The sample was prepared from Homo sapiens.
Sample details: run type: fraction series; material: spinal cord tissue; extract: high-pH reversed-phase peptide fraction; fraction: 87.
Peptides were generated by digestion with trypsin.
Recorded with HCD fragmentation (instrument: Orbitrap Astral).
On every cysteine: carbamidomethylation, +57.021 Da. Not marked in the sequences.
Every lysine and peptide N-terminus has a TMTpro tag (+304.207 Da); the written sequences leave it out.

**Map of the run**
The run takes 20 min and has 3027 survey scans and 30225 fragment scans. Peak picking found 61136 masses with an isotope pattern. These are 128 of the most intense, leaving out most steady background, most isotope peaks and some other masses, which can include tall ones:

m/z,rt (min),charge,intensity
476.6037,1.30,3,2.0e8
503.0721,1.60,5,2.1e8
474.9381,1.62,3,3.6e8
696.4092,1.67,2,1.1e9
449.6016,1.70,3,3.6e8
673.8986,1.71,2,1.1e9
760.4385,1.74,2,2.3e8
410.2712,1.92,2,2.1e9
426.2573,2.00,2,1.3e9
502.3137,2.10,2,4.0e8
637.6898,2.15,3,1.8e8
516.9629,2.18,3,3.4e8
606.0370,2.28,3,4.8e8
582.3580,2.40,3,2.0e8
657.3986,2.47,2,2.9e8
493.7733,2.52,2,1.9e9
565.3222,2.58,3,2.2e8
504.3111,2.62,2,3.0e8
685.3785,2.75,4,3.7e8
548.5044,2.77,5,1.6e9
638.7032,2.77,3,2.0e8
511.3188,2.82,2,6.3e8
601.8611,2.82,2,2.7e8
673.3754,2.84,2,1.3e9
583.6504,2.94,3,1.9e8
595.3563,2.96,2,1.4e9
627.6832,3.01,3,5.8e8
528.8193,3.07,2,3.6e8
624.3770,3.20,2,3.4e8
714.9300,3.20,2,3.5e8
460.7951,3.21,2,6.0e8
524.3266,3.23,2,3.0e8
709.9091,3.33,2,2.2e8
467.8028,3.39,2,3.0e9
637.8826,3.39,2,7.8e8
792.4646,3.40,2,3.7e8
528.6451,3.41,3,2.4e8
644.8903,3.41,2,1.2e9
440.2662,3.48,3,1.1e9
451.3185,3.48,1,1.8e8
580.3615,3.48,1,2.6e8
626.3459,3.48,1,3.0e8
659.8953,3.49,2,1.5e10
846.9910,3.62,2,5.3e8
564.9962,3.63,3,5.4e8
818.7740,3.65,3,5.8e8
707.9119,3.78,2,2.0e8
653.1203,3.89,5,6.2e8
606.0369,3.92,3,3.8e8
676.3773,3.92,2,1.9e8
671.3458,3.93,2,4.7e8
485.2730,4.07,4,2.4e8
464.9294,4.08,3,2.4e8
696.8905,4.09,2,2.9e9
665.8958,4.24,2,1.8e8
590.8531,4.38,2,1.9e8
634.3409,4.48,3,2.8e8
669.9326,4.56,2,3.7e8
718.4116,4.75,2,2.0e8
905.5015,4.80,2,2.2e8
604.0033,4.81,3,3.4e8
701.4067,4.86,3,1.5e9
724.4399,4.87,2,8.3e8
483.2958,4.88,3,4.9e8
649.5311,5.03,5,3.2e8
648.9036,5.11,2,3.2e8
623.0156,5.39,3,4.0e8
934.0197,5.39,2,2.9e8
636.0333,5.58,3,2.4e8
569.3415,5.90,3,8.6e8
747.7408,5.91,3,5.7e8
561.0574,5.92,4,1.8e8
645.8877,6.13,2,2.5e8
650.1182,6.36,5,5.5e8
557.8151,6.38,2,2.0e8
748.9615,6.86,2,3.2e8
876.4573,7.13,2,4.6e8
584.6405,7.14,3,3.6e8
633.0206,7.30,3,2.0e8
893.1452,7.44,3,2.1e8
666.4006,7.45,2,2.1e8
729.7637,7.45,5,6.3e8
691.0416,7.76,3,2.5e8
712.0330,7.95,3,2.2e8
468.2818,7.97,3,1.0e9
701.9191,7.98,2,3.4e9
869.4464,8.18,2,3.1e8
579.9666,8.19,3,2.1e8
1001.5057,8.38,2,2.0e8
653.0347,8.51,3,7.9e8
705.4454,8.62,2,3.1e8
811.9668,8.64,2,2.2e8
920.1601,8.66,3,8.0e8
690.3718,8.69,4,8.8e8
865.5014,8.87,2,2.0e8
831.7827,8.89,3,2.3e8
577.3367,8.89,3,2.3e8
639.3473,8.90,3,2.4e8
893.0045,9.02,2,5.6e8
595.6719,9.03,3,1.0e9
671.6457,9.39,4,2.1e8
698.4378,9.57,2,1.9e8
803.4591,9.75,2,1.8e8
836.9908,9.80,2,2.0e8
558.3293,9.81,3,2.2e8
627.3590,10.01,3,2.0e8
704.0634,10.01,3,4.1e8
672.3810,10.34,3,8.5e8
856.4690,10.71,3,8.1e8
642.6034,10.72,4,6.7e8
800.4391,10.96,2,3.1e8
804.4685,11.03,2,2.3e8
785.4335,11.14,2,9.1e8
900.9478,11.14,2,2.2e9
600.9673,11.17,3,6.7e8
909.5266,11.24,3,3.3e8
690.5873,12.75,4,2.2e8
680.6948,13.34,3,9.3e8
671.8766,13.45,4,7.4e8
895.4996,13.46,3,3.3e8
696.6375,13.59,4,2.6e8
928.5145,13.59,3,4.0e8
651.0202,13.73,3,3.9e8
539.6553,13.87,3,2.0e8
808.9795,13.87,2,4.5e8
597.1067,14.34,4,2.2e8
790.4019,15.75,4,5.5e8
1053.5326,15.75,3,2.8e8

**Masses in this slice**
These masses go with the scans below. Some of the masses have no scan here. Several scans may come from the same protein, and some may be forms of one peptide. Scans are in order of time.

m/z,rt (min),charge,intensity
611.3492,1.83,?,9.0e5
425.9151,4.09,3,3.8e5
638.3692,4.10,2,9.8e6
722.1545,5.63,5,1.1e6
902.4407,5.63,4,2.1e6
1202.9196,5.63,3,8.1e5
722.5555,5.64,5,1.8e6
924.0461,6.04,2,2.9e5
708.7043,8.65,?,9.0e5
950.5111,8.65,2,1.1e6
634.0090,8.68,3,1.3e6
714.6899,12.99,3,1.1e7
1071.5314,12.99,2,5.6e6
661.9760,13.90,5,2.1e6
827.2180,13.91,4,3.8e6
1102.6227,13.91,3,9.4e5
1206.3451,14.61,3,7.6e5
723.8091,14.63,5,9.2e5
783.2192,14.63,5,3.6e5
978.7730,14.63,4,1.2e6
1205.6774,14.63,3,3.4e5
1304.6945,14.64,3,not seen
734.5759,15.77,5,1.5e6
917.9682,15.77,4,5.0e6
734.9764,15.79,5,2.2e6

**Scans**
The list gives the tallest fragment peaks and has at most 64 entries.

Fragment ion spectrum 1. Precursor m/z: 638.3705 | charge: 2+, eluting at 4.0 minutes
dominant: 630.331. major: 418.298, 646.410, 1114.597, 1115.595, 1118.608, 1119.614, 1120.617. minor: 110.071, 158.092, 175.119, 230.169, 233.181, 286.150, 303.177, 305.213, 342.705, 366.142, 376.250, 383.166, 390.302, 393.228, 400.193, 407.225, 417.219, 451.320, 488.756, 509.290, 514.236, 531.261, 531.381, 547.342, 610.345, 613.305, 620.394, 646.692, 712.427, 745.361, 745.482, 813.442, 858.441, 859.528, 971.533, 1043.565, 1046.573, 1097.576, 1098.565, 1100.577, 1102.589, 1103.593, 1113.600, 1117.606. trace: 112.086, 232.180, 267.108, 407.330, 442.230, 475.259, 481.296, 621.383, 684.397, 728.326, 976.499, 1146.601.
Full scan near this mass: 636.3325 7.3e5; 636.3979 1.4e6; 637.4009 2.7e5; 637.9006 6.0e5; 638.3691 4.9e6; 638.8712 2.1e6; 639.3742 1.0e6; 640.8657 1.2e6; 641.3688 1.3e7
Rank 1: LLDVNNQR, 99%
Source protein: Agrin (AGRN, O00468)
Assignments: 175.119 y1 | 303.177 y2 | 417.219 y3 | 531.261 y4 | 630.331 y5 | 745.361 y6 | 858.441 y7 | 418.298 b1 | 531.381 b2 | 646.410 b3 | 745.482 b4 | 859.528 b5 | 158.092 y1-NH3 | 286.150 y2-NH3 | 400.193 y3-NH3 | 514.236 y4-NH3 | 613.305 y5-NH3 | 728.326 y6-NH3 | 390.302 a1 | 442.230 internal LDVN | 112.086 Imm-R-NH3 | 305.213 tag ion

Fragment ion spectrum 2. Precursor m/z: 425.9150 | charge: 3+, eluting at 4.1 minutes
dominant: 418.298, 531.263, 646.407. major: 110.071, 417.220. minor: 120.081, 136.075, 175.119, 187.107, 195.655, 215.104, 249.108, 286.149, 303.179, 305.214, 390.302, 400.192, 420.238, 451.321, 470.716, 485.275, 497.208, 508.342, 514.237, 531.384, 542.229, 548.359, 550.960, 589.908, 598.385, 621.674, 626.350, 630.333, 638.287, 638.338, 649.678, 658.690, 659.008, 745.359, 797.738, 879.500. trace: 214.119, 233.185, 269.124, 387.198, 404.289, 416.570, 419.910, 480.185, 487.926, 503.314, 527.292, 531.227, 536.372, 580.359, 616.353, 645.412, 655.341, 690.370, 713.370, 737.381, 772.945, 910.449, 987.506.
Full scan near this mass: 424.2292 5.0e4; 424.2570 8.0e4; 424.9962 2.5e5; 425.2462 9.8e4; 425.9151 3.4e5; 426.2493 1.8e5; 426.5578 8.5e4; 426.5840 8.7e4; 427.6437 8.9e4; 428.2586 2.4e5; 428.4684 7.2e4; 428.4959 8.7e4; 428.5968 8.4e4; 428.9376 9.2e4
The same neutral mass as scan 1, at another charge and at about the same time. Recurring here: scan 1's b2, b3, y1, y2, y3, y4, y5 and y6.
Rank 1: LLDVNNQR, 99%
Source protein: Agrin (AGRN, O00468)
Assignments: 175.119 y1 | 303.179 y2 | 417.220 y3 | 531.263 y4 | 630.333 y5 | 745.359 y6 | 418.298 b1 | 531.384 b2 | 646.407 b3 | 286.149 y2-NH3 | 400.192 y3-NH3 | 514.237 y4-NH3 | 390.302 a1 | 419.910 precursor-H2O+++ | 420.238 precursor-NH3+++ | 187.107 internal DV-CO | 214.119 internal VN | 215.104 internal DV | 305.214 tag ion

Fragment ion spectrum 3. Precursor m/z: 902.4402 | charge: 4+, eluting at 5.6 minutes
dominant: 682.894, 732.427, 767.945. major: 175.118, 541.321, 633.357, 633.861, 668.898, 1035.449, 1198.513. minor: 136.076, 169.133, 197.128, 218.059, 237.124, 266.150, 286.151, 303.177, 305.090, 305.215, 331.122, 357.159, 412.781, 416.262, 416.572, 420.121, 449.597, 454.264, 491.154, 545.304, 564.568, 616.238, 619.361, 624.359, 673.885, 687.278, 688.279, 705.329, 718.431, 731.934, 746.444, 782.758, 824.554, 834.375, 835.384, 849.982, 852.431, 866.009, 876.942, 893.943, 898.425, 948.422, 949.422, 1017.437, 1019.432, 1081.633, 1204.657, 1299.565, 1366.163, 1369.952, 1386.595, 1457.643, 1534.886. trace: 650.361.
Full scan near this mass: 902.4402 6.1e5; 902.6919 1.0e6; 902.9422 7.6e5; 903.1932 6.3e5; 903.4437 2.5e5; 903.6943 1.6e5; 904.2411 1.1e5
Rank 1: KSPCPSVVAPVCGSDASTYSNECELQR, 99%
Source protein: Agrin (AGRN, O00468)
Assignments: 175.118 y1 | 303.177 y2 | 416.262 y3 | 545.304 y4 | 705.329 y5 | 834.375 y6 | 948.422 y7 | 1035.449 y8 | 1198.513 y9 | 1299.565 y10 | 1386.595 y11 | 1457.643 y12 | 824.554 b2 | 412.781 b2++ | 1081.633 b4 | 541.321 b4++ | 633.357 b6++ | 682.894 b7++ | 732.427 b8++ | 1534.886 b9 | 767.945 b9++ | 866.009 b11++ | 286.151 y2-NH3 | 1017.437 y8-H2O | 624.359 b6-H2O++ | 673.885 b7-H2O++ | 169.133 internal PV-CO | 197.128 internal PV | 218.059 internal CG | 305.090 internal CGS | 331.122 internal SNE | 357.159 internal PVC | 420.121 internal CGSD | 454.264 internal PSVVA | 491.154 internal SNEC | 616.238 internal PVCGSD | 136.076 Imm-Y | 305.215 tag ion | 633.861 b6++ isotope | 949.422 y7 isotope

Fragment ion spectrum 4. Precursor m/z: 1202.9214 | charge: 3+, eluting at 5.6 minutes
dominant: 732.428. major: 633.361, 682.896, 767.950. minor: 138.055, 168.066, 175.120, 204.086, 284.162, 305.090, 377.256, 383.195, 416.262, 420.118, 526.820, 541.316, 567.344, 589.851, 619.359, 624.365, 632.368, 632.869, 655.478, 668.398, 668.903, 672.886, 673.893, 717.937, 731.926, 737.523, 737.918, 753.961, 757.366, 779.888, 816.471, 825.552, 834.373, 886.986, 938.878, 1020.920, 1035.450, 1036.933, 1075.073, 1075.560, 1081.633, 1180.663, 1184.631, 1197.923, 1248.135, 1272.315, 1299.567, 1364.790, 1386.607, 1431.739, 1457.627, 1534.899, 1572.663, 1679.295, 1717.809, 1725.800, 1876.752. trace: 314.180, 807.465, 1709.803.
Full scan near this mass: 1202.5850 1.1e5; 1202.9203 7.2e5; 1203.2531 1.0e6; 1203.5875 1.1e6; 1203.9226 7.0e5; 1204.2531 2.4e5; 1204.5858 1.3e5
Same neutral mass as scan 3, at another charge and at about the same time. Recurring here: that scan's b9++, y1, y3, y6, y8, y10, y11 and y12.
Rank 1: KSPCPSVVAPVCGSDASTYSNECELQR, 99%
Source protein: Agrin (AGRN, O00468)
Assignments: 175.120 y1 | 416.262 y3 | 834.373 y6 | 1035.450 y8 | 1299.567 y10 | 1386.607 y11 | 1457.627 y12 | 1572.663 y13 | 1876.752 y16 | 938.878 y16++ | 1036.933 y18++ | 737.523 b1 | 1081.633 b4 | 541.316 b4++ | 589.851 b5++ | 633.361 b6++ | 1364.790 b7 | 682.896 b7++ | 732.428 b8++ | 1534.899 b9 | 767.950 b9++ | 816.471 b10++ | 1075.560 b15++ | 624.365 b6-H2O++ | 673.893 b7-H2O++ | 807.465 b10-H2O++ | 284.162 internal PSV | 305.090 internal CGS | 420.118 internal CGSD

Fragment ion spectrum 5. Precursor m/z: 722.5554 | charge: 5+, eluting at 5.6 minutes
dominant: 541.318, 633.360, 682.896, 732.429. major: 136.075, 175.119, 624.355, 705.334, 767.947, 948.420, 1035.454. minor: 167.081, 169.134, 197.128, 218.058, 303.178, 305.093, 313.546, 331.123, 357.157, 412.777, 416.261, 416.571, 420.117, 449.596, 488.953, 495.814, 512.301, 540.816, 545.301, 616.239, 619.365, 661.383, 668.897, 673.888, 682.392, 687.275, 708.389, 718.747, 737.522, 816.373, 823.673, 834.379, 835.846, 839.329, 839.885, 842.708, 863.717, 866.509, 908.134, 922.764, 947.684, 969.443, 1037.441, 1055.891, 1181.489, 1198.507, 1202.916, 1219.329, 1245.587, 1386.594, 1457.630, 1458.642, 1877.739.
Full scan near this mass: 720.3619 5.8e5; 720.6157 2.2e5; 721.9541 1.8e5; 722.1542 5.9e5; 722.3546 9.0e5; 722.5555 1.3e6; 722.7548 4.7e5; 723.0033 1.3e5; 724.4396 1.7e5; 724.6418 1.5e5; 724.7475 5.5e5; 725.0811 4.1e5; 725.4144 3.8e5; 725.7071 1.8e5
Rank 1: KSPCPSVVAPVCGSDASTYSNECELQR via the M+2 peak, 99%
Source protein: Agrin (AGRN, O00468)
Assignments: 175.119 y1 | 303.178 y2 | 416.261 y3 | 545.301 y4 | 705.334 y5 | 834.379 y6 | 948.420 y7 | 1035.454 y8 | 1198.507 y9 | 1386.594 y11 | 1457.630 y12 | 737.522 b1 | 412.777 b2++ | 541.318 b4++ | 633.360 b6++ | 682.896 b7++ | 732.429 b8++ | 767.947 b9++ | 816.373 y6-H2O | 1181.489 y9-NH3 | 624.355 b6-H2O++ | 673.888 b7-H2O++ | 718.747 precursor-NH3^5 | 1202.916 precursor+++ | 169.134 internal PV-CO | 197.128 internal PV | 218.058 internal CG | 305.093 internal CGS | 331.123 internal SNE | 357.157 internal PVC | 420.117 internal CGSD | 616.239 internal PVCGSD | 136.075 Imm-Y | 1458.642 y12 isotope

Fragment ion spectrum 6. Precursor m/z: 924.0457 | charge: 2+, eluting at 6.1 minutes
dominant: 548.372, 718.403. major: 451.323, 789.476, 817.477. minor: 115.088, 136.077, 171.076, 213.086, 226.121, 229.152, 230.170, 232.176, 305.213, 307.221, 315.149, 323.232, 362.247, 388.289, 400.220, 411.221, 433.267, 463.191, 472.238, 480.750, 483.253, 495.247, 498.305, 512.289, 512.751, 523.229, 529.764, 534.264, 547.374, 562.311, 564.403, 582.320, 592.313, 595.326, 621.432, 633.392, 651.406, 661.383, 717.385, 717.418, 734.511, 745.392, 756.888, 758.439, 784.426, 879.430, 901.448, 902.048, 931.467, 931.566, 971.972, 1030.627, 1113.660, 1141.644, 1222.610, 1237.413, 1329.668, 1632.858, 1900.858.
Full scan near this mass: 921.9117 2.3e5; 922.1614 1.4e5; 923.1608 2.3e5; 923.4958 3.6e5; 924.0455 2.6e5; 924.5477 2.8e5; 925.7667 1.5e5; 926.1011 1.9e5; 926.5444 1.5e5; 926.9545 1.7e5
Rank 1: GAEVGVPQVSAPK, 99%
Source protein: Periaxin (PRX, Q9BXM0)
Assignments: 451.323 y1 | 548.372 y2 | 1030.627 y7 | 433.267 b2 | 562.311 b3 | 661.383 b4 | 718.403 b5 | 817.477 b6 | 1141.644 b9 | 633.392 a4 | 789.476 a6 | 1113.660 a9 | 483.253 internal PQVSA | 305.213 tag ion

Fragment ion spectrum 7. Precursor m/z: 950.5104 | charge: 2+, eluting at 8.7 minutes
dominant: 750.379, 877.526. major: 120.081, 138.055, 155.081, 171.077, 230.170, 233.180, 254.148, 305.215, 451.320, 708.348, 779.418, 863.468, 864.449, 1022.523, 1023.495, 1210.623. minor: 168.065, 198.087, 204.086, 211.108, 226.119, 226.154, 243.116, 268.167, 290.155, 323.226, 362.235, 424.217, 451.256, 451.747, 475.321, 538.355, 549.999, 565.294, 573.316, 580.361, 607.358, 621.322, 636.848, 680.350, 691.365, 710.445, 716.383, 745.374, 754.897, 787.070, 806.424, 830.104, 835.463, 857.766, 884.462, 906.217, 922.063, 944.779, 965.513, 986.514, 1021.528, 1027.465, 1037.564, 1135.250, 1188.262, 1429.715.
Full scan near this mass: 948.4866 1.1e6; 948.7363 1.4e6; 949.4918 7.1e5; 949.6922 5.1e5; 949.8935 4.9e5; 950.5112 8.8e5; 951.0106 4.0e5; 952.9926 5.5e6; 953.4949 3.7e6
Rank 1: GLCDLCPSLEK, 99%
Source protein: WD repeat domain phosphoinositide-interacting protein 4 (WDR45, Q9Y484)
Assignments: 451.320 y1 | 580.361 y2 | 877.526 y5 | 1037.564 y6 | 362.235 b1 | 475.321 b2 | 750.379 b4 | 863.468 b5 | 1023.495 b6 | 607.358 a3 | 835.463 a5 | 305.215 tag ion

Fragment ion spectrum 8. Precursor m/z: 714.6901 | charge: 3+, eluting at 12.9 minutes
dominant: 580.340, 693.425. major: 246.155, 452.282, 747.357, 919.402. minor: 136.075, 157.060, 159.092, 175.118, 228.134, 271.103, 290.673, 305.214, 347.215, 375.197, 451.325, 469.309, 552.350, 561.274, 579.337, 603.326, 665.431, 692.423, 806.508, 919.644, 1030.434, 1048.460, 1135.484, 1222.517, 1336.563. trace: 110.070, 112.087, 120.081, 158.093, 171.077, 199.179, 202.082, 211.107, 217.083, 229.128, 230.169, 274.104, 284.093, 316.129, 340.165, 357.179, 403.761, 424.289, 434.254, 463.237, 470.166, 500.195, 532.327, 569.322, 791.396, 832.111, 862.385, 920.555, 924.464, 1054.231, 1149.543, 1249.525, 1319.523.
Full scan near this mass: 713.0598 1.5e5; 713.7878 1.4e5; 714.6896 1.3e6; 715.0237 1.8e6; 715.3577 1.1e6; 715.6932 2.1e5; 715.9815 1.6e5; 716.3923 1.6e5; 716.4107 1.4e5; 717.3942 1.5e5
Rank 1: FQILNSSEGDWWEAR, 99%
Source protein: Tyrosine-protein kinase Fyn (FYN, P06241)
Assignments: 175.118 y1 | 246.155 y2 | 375.197 y3 | 561.274 y4 | 747.357 y5 | 862.385 y6 | 919.402 y7 | 1048.460 y8 | 1135.484 y9 | 1222.517 y10 | 1336.563 y11 | 452.282 b1 | 580.340 b2 | 693.425 b3 | 806.508 b4 | 920.555 b5 | 158.093 y1-NH3 | 229.128 y2-NH3 | 1030.434 y8-H2O | 1319.523 y11-NH3 | 424.289 a1 | 552.350 a2 | 665.431 a3 | 202.082 internal NS | 217.083 internal SE | 228.134 internal LN | 274.104 internal SEG | 316.129 internal WE | 112.087 Imm-R-NH3 | 120.081 Imm-F | 159.092 Imm-W | 305.214 tag ion

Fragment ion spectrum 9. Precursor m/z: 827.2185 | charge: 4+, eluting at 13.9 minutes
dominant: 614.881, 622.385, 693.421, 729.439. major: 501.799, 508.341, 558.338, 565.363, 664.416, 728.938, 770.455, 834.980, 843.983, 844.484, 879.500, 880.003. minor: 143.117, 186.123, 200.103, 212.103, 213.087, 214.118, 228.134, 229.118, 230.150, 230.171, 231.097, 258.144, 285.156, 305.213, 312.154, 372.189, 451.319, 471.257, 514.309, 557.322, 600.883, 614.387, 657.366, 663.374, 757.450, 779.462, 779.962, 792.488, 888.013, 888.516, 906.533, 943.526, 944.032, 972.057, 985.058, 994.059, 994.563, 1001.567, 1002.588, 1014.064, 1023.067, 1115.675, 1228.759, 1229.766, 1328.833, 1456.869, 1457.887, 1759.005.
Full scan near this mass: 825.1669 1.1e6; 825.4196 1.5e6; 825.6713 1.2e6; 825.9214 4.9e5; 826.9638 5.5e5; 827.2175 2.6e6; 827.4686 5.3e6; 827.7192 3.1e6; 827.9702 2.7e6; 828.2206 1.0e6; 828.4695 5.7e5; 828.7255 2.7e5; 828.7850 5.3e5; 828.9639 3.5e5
Rank 1: RAELVEIIVETEAQTGVSGINVAGGGK, 99%
Source protein: Periaxin (PRX, Q9BXM0)
Assignments: 451.319 y1 | 508.341 y2 | 565.363 y3 | 622.385 y4 | 693.421 y5 | 792.488 y6 | 906.533 y7 | 1002.588 b6 | 501.799 b6++ | 1115.675 b7 | 558.338 b7++ | 1228.759 b8 | 614.881 b8++ | 664.416 b9++ | 1456.869 b10 | 728.938 b10++ | 779.462 b11++ | 843.983 b12++ | 879.500 b13++ | 943.526 b14++ | 994.059 b15++ | 757.450 b4-NH3 | 770.455 b11-H2O++ | 834.980 b12-H2O++ | 985.058 b15-H2O++ | 186.123 internal NV-CO | 200.103 internal AQ | 213.087 internal ET-H2O | 214.118 internal NV | 228.134 internal IN | 229.118 internal VE | 231.097 internal ET | 258.144 internal TGV | 285.156 internal GIN | 372.189 internal SGIN | 305.213 tag ion | 729.439 b10++ isotope | 779.962 b11++ isotope | 844.484 b12++ isotope | 880.003 b13++ isotope | 944.032 b14++ isotope | 994.563 b15++ isotope

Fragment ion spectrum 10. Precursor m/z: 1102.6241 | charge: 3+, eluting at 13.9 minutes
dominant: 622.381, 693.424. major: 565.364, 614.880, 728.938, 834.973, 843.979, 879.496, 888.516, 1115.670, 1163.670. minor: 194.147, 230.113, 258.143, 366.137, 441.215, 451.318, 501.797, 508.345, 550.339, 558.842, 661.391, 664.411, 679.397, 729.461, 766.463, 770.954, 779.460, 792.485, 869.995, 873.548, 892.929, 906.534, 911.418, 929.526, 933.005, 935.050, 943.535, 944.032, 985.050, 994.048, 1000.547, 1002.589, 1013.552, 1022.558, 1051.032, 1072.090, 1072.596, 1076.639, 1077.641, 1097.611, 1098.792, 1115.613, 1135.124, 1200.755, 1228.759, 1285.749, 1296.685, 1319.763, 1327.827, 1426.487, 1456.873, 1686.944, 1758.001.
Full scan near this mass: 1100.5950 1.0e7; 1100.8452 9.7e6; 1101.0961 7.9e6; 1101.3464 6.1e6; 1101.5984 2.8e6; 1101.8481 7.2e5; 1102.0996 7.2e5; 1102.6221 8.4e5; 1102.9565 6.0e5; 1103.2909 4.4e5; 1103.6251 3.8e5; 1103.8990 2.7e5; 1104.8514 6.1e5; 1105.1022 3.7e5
The same neutral mass as scan 9, in a different charge state and at about the same time. The peaks in common include that scan's b15++, y1, y2, y3, y4, y5, y6 and y7.
Rank 1: RAELVEIIVETEAQTGVSGINVAGGGK, 99%
Source protein: Periaxin (PRX, Q9BXM0)
Assignments: 451.318 y1 | 508.345 y2 | 565.364 y3 | 622.381 y4 | 693.424 y5 | 792.485 y6 | 906.534 y7 | 1076.639 y9 | 1163.670 y10 | 1319.763 y12 | 661.391 b3 | 873.548 b5 | 1002.589 b6 | 501.797 b6++ | 1115.670 b7 | 1228.759 b8 | 614.880 b8++ | 1327.827 b9 | 664.411 b9++ | 1456.873 b10 | 728.938 b10++ | 779.460 b11++ | 1686.944 b12 | 843.979 b12++ | 1758.001 b13 | 879.496 b13++ | 943.535 b14++ | 994.048 b15++ | 1022.558 b16++ | 1072.090 b17++ | 1115.613 b18++ | 770.954 b11-NH3++ | 834.973 b12-H2O++ | 985.050 b15-H2O++ | 1013.552 b16-H2O++ | 1135.124 b19-H2O++ | 1200.755 a8 | 230.113 internal QT | 258.143 internal TGV | 1072.596 b17++ isotope | 1077.641 y9 isotope

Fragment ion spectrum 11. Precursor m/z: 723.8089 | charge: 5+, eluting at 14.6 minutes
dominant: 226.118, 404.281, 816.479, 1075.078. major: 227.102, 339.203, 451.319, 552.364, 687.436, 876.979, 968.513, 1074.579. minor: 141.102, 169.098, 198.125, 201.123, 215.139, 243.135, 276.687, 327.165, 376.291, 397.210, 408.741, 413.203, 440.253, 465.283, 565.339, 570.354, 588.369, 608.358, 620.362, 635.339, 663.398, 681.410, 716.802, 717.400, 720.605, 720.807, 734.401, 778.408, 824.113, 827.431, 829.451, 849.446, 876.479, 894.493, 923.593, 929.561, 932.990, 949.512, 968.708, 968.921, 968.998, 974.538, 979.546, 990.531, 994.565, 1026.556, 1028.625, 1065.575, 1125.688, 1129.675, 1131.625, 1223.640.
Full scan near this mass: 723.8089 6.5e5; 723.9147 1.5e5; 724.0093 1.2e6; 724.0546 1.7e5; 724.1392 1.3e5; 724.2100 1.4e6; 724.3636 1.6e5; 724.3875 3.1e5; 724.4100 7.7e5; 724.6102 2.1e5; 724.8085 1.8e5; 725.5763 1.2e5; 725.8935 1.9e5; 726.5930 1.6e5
Rank 1: VPSVEIVTPQLPAVEIEEGRLEMIETK, 99%
Source protein: Periaxin (PRX, Q9BXM0)
Assignments: 451.319 y1 | 552.364 y2 | 276.687 y2++ | 681.410 y3 | 876.479 y12++ | 990.531 y14++ | 1074.579 y16++ | 829.451 y19+++ | 404.281 b1 | 588.369 b3 | 687.436 b4 | 816.479 b5 | 929.561 b6 | 1028.625 b7 | 1129.675 b8 | 663.398 y3-H2O | 1065.575 y16-H2O++ | 570.354 b3-H2O | 376.291 a1 | 327.165 internal TPQ | 339.203 internal PQL | 397.210 internal PAVE | 413.203 internal PSVE | 440.253 internal TPQL | 1075.078 y16++ isotope

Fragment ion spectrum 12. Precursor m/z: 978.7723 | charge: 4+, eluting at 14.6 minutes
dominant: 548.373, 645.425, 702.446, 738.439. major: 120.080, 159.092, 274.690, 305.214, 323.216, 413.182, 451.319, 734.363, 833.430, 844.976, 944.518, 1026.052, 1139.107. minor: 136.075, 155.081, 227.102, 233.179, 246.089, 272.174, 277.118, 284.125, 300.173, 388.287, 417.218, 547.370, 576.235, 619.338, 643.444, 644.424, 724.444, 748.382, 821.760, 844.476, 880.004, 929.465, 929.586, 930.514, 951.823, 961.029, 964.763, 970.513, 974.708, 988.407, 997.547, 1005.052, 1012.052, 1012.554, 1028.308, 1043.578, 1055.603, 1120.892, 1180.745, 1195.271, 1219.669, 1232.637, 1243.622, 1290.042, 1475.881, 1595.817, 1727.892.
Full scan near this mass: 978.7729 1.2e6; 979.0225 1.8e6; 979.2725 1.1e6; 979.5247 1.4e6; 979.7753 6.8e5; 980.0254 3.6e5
Rank 1: EGQDVPLKPDAEYPEWLFEMNLGPPK, 99%
Source protein: Large ribosomal subunit protein mL54 (MRPL54, Q6P161)
Assignments: 451.319 y1 | 548.373 y2 | 274.690 y2++ | 645.425 y3 | 323.216 y3++ | 702.446 y4 | 619.338 b3 | 734.363 b4 | 833.430 b5 | 1043.578 b7 | 1475.881 b8 | 738.439 b8++ | 844.476 b10++ | 880.004 b11++ | 944.518 b12++ | 1026.052 b13++ | 1139.107 b15++ | 155.081 internal GP | 227.102 internal PE | 246.089 internal MN | 272.174 internal WL-CO | 277.118 internal FE | 284.125 internal PDA | 300.173 internal WL | 413.182 internal PEW | 643.444 internal PLK | 120.080 Imm-F | 136.075 Imm-Y | 159.092 Imm-W | 305.214 tag ion

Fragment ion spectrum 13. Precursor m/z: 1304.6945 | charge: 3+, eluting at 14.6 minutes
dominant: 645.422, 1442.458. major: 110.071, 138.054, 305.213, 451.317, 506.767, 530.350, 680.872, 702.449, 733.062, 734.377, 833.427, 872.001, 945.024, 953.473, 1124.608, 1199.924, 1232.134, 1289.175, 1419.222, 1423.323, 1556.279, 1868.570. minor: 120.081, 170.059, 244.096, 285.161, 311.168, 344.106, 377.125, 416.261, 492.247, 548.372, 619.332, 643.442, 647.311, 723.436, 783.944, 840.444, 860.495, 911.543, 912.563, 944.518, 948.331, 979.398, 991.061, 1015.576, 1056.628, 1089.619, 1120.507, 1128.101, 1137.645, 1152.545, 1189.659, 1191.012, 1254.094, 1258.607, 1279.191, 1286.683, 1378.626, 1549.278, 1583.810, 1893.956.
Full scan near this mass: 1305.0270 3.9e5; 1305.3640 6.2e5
The same neutral mass as scan 12, in a different charge state and at about the same time. Shared peaks include that scan's b3, b4, b5, b12++, y1, y2, y3 and y4.
Rank 1: EGQDVPLKPDAEYPEWLFEMNLGPPK, 90%
Source protein: Large ribosomal subunit protein mL54 (MRPL54, Q6P161)
Assignments: 451.317 y1 | 548.372 y2 | 645.422 y3 | 702.449 y4 | 1189.659 y8 | 619.332 b3 | 734.377 b4 | 833.427 b5 | 944.518 b12++ | 1232.134 b16++ | 1549.278 b21++ | 912.563 y6-NH3 | 643.442 internal PLK | 120.081 Imm-F | 305.213 tag ion | 945.024 b12++ isotope

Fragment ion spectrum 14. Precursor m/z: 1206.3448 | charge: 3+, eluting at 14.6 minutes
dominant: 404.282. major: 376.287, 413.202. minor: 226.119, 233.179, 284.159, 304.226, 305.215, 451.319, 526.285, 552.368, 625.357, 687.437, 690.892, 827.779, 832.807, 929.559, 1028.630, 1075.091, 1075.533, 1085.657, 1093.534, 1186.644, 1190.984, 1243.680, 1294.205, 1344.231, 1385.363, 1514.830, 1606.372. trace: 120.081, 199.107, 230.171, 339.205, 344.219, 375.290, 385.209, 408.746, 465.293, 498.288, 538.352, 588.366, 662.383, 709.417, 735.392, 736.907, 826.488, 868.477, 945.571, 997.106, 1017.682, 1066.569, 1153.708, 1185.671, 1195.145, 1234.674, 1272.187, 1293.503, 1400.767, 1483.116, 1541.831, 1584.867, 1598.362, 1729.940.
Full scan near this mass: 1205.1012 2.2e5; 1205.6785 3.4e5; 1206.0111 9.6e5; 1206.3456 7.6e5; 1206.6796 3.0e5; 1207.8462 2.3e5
Rank 1: VPSVEIVTPQLPAVEIEEGRLEMIETK via the M+2 peak, 90%
Source protein: Periaxin (PRX, Q9BXM0)
Assignments: 451.319 y1 | 552.368 y2 | 662.383 y8++ | 690.892 y9++ | 1195.145 y18++ | 1243.680 y19++ | 1294.205 y20++ | 1606.372 y26++ | 404.282 b1 | 588.366 b3 | 687.437 b4 | 929.559 b6 | 1028.630 b7 | 1186.644 y18-NH3++ | 1234.674 y19-H2O++ | 376.287 a1 | 199.107 internal TP | 226.119 internal PQ | 284.159 internal PSV | 413.202 internal PSVE | 526.285 internal PSVEI | 625.357 internal PSVEIV | 305.215 tag ion

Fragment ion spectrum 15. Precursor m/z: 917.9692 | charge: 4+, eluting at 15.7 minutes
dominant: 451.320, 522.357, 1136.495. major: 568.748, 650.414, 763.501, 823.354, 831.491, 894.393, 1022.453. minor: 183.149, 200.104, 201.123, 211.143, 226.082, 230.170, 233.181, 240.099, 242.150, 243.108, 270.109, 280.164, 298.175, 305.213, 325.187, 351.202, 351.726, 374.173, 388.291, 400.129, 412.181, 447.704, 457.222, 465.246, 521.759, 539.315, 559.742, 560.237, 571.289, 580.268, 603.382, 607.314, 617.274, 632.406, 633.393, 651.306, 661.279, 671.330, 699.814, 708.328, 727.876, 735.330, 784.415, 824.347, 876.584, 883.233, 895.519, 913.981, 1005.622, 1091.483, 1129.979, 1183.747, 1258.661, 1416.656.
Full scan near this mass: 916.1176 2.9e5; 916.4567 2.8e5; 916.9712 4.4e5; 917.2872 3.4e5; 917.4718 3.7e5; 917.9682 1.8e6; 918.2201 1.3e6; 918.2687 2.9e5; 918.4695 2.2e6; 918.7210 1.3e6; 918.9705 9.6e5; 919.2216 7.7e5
Rank 1: CDQDAQNPLSAGLQGACLMETVELLQAK, 99%
Source protein: Dynactin subunit 2 (DCTN2, Q13561)
Assignments: 451.320 y1 | 522.357 y2 | 650.414 y3 | 763.501 y4 | 876.584 y5 | 1005.622 y6 | 603.382 y8++ | 465.246 b1 | 580.268 b2 | 708.328 b3 | 823.354 b4 | 894.393 b5 | 1022.453 b6 | 1136.495 b7 | 632.406 y3-H2O | 633.393 y3-NH3 | 1258.661 y21-NH3++ | 1416.656 b10-NH3 | 183.149 internal PL-CO | 200.104 internal AQ | 201.123 internal LS | 211.143 internal PL | 242.150 internal LQ | 243.108 internal QN | 280.164 internal PLS-H2O | 298.175 internal PLS | 325.187 internal NPL | 374.173 internal LME | 539.315 internal PLSAGL | 305.213 tag ion

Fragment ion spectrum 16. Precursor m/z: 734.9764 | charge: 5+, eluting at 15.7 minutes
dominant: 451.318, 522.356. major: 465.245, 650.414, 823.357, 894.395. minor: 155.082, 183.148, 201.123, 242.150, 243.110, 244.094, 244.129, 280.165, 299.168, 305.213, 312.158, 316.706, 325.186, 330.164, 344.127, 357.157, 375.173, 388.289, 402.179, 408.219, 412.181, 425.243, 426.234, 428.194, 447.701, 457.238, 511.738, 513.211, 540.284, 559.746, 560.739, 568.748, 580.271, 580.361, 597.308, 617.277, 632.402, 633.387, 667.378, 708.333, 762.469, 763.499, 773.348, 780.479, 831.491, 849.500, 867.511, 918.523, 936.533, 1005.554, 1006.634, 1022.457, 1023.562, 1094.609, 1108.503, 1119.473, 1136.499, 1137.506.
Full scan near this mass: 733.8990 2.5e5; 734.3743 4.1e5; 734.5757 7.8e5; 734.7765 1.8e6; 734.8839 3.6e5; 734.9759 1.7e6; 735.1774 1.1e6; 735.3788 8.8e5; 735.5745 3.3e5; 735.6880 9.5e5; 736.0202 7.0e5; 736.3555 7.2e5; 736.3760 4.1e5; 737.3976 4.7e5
Rank 1: CDQDAQNPLSAGLQGACLMETVELLQAK via the M+2 peak, 90%
Source protein: Dynactin subunit 2 (DCTN2, Q13561)
Assignments: 451.318 y1 | 522.356 y2 | 650.414 y3 | 763.499 y4 | 465.245 b1 | 580.271 b2 | 708.333 b3 | 823.357 b4 | 894.395 b5 | 1022.457 b6 | 1136.499 b7 | 632.402 y3-H2O | 633.387 y3-NH3 | 1119.473 b7-NH3 | 1108.503 a7 | 201.123 internal LS | 242.150 internal LQ | 243.110 internal QN | 244.094 internal DQ | 312.158 internal ETV-H2O | 325.186 internal NPL | 330.164 internal ETV | 402.179 internal GACL | 426.234 internal PLSAG | 305.213 tag ion | 1137.506 b7 isotope

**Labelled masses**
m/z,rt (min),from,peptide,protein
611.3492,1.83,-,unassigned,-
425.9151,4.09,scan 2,LLDVNNQR,AGRN
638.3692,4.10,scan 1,LLDVNNQR,AGRN
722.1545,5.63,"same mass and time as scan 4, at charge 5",KSPCPSVVAPVCGSDASTYSNECELQR,AGRN
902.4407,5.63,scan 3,KSPCPSVVAPVCGSDASTYSNECELQR,AGRN
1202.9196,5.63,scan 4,KSPCPSVVAPVCGSDASTYSNECELQR,AGRN
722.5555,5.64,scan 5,KSPCPSVVAPVCGSDASTYSNECELQR via the M+2 peak,AGRN
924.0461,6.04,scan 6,GAEVGVPQVSAPK,PRX
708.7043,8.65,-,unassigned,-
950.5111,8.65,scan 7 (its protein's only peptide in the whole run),GLCDLCPSLEK,WDR45 (rests on one peptide)
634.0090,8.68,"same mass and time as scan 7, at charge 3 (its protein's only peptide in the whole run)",GLCDLCPSLEK,WDR45 (rests on one peptide)
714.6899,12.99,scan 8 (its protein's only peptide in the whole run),FQILNSSEGDWWEAR,FYN (rests on one peptide)
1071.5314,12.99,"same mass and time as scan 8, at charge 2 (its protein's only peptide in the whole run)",FQILNSSEGDWWEAR,FYN (rests on one peptide)
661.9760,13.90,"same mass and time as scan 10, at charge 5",RAELVEIIVETEAQTGVSGINVAGGGK,PRX
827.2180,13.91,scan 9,RAELVEIIVETEAQTGVSGINVAGGGK,PRX
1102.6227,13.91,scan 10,RAELVEIIVETEAQTGVSGINVAGGGK,PRX
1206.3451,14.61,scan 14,VPSVEIVTPQLPAVEIEEGRLEMIETK via the M+2 peak,PRX
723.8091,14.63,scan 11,VPSVEIVTPQLPAVEIEEGRLEMIETK,PRX
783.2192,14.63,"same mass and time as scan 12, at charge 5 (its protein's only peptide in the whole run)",EGQDVPLKPDAEYPEWLFEMNLGPPK,MRPL54 (rests on one peptide)
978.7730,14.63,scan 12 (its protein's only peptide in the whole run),EGQDVPLKPDAEYPEWLFEMNLGPPK,MRPL54 (rests on one peptide)
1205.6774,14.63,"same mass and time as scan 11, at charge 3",VPSVEIVTPQLPAVEIEEGRLEMIETK,PRX
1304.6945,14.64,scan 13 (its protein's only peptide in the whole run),EGQDVPLKPDAEYPEWLFEMNLGPPK,MRPL54 (rests on one peptide)
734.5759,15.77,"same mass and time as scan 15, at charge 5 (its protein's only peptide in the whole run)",CDQDAQNPLSAGLQGACLMETVELLQAK,DCTN2 (rests on one peptide)
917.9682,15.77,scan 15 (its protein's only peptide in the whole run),CDQDAQNPLSAGLQGACLMETVELLQAK,DCTN2 (rests on one peptide)
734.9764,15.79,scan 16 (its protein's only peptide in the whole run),CDQDAQNPLSAGLQGACLMETVELLQAK via the M+2 peak,DCTN2 (rests on one peptide)

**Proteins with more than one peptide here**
- Scans 1, 2, 3, 4 and 5: 2 peptides of Agrin (AGRN, O00468). These scans cover residues 199-225 and 1522-1529 of its 2068 residues.
- Scans 6, 9, 10, 11 and 14: 3 peptides of Periaxin (PRX, Q9BXM0). These scans cover residues 13-39, 243-255 and 898-924 of its 1461 residues.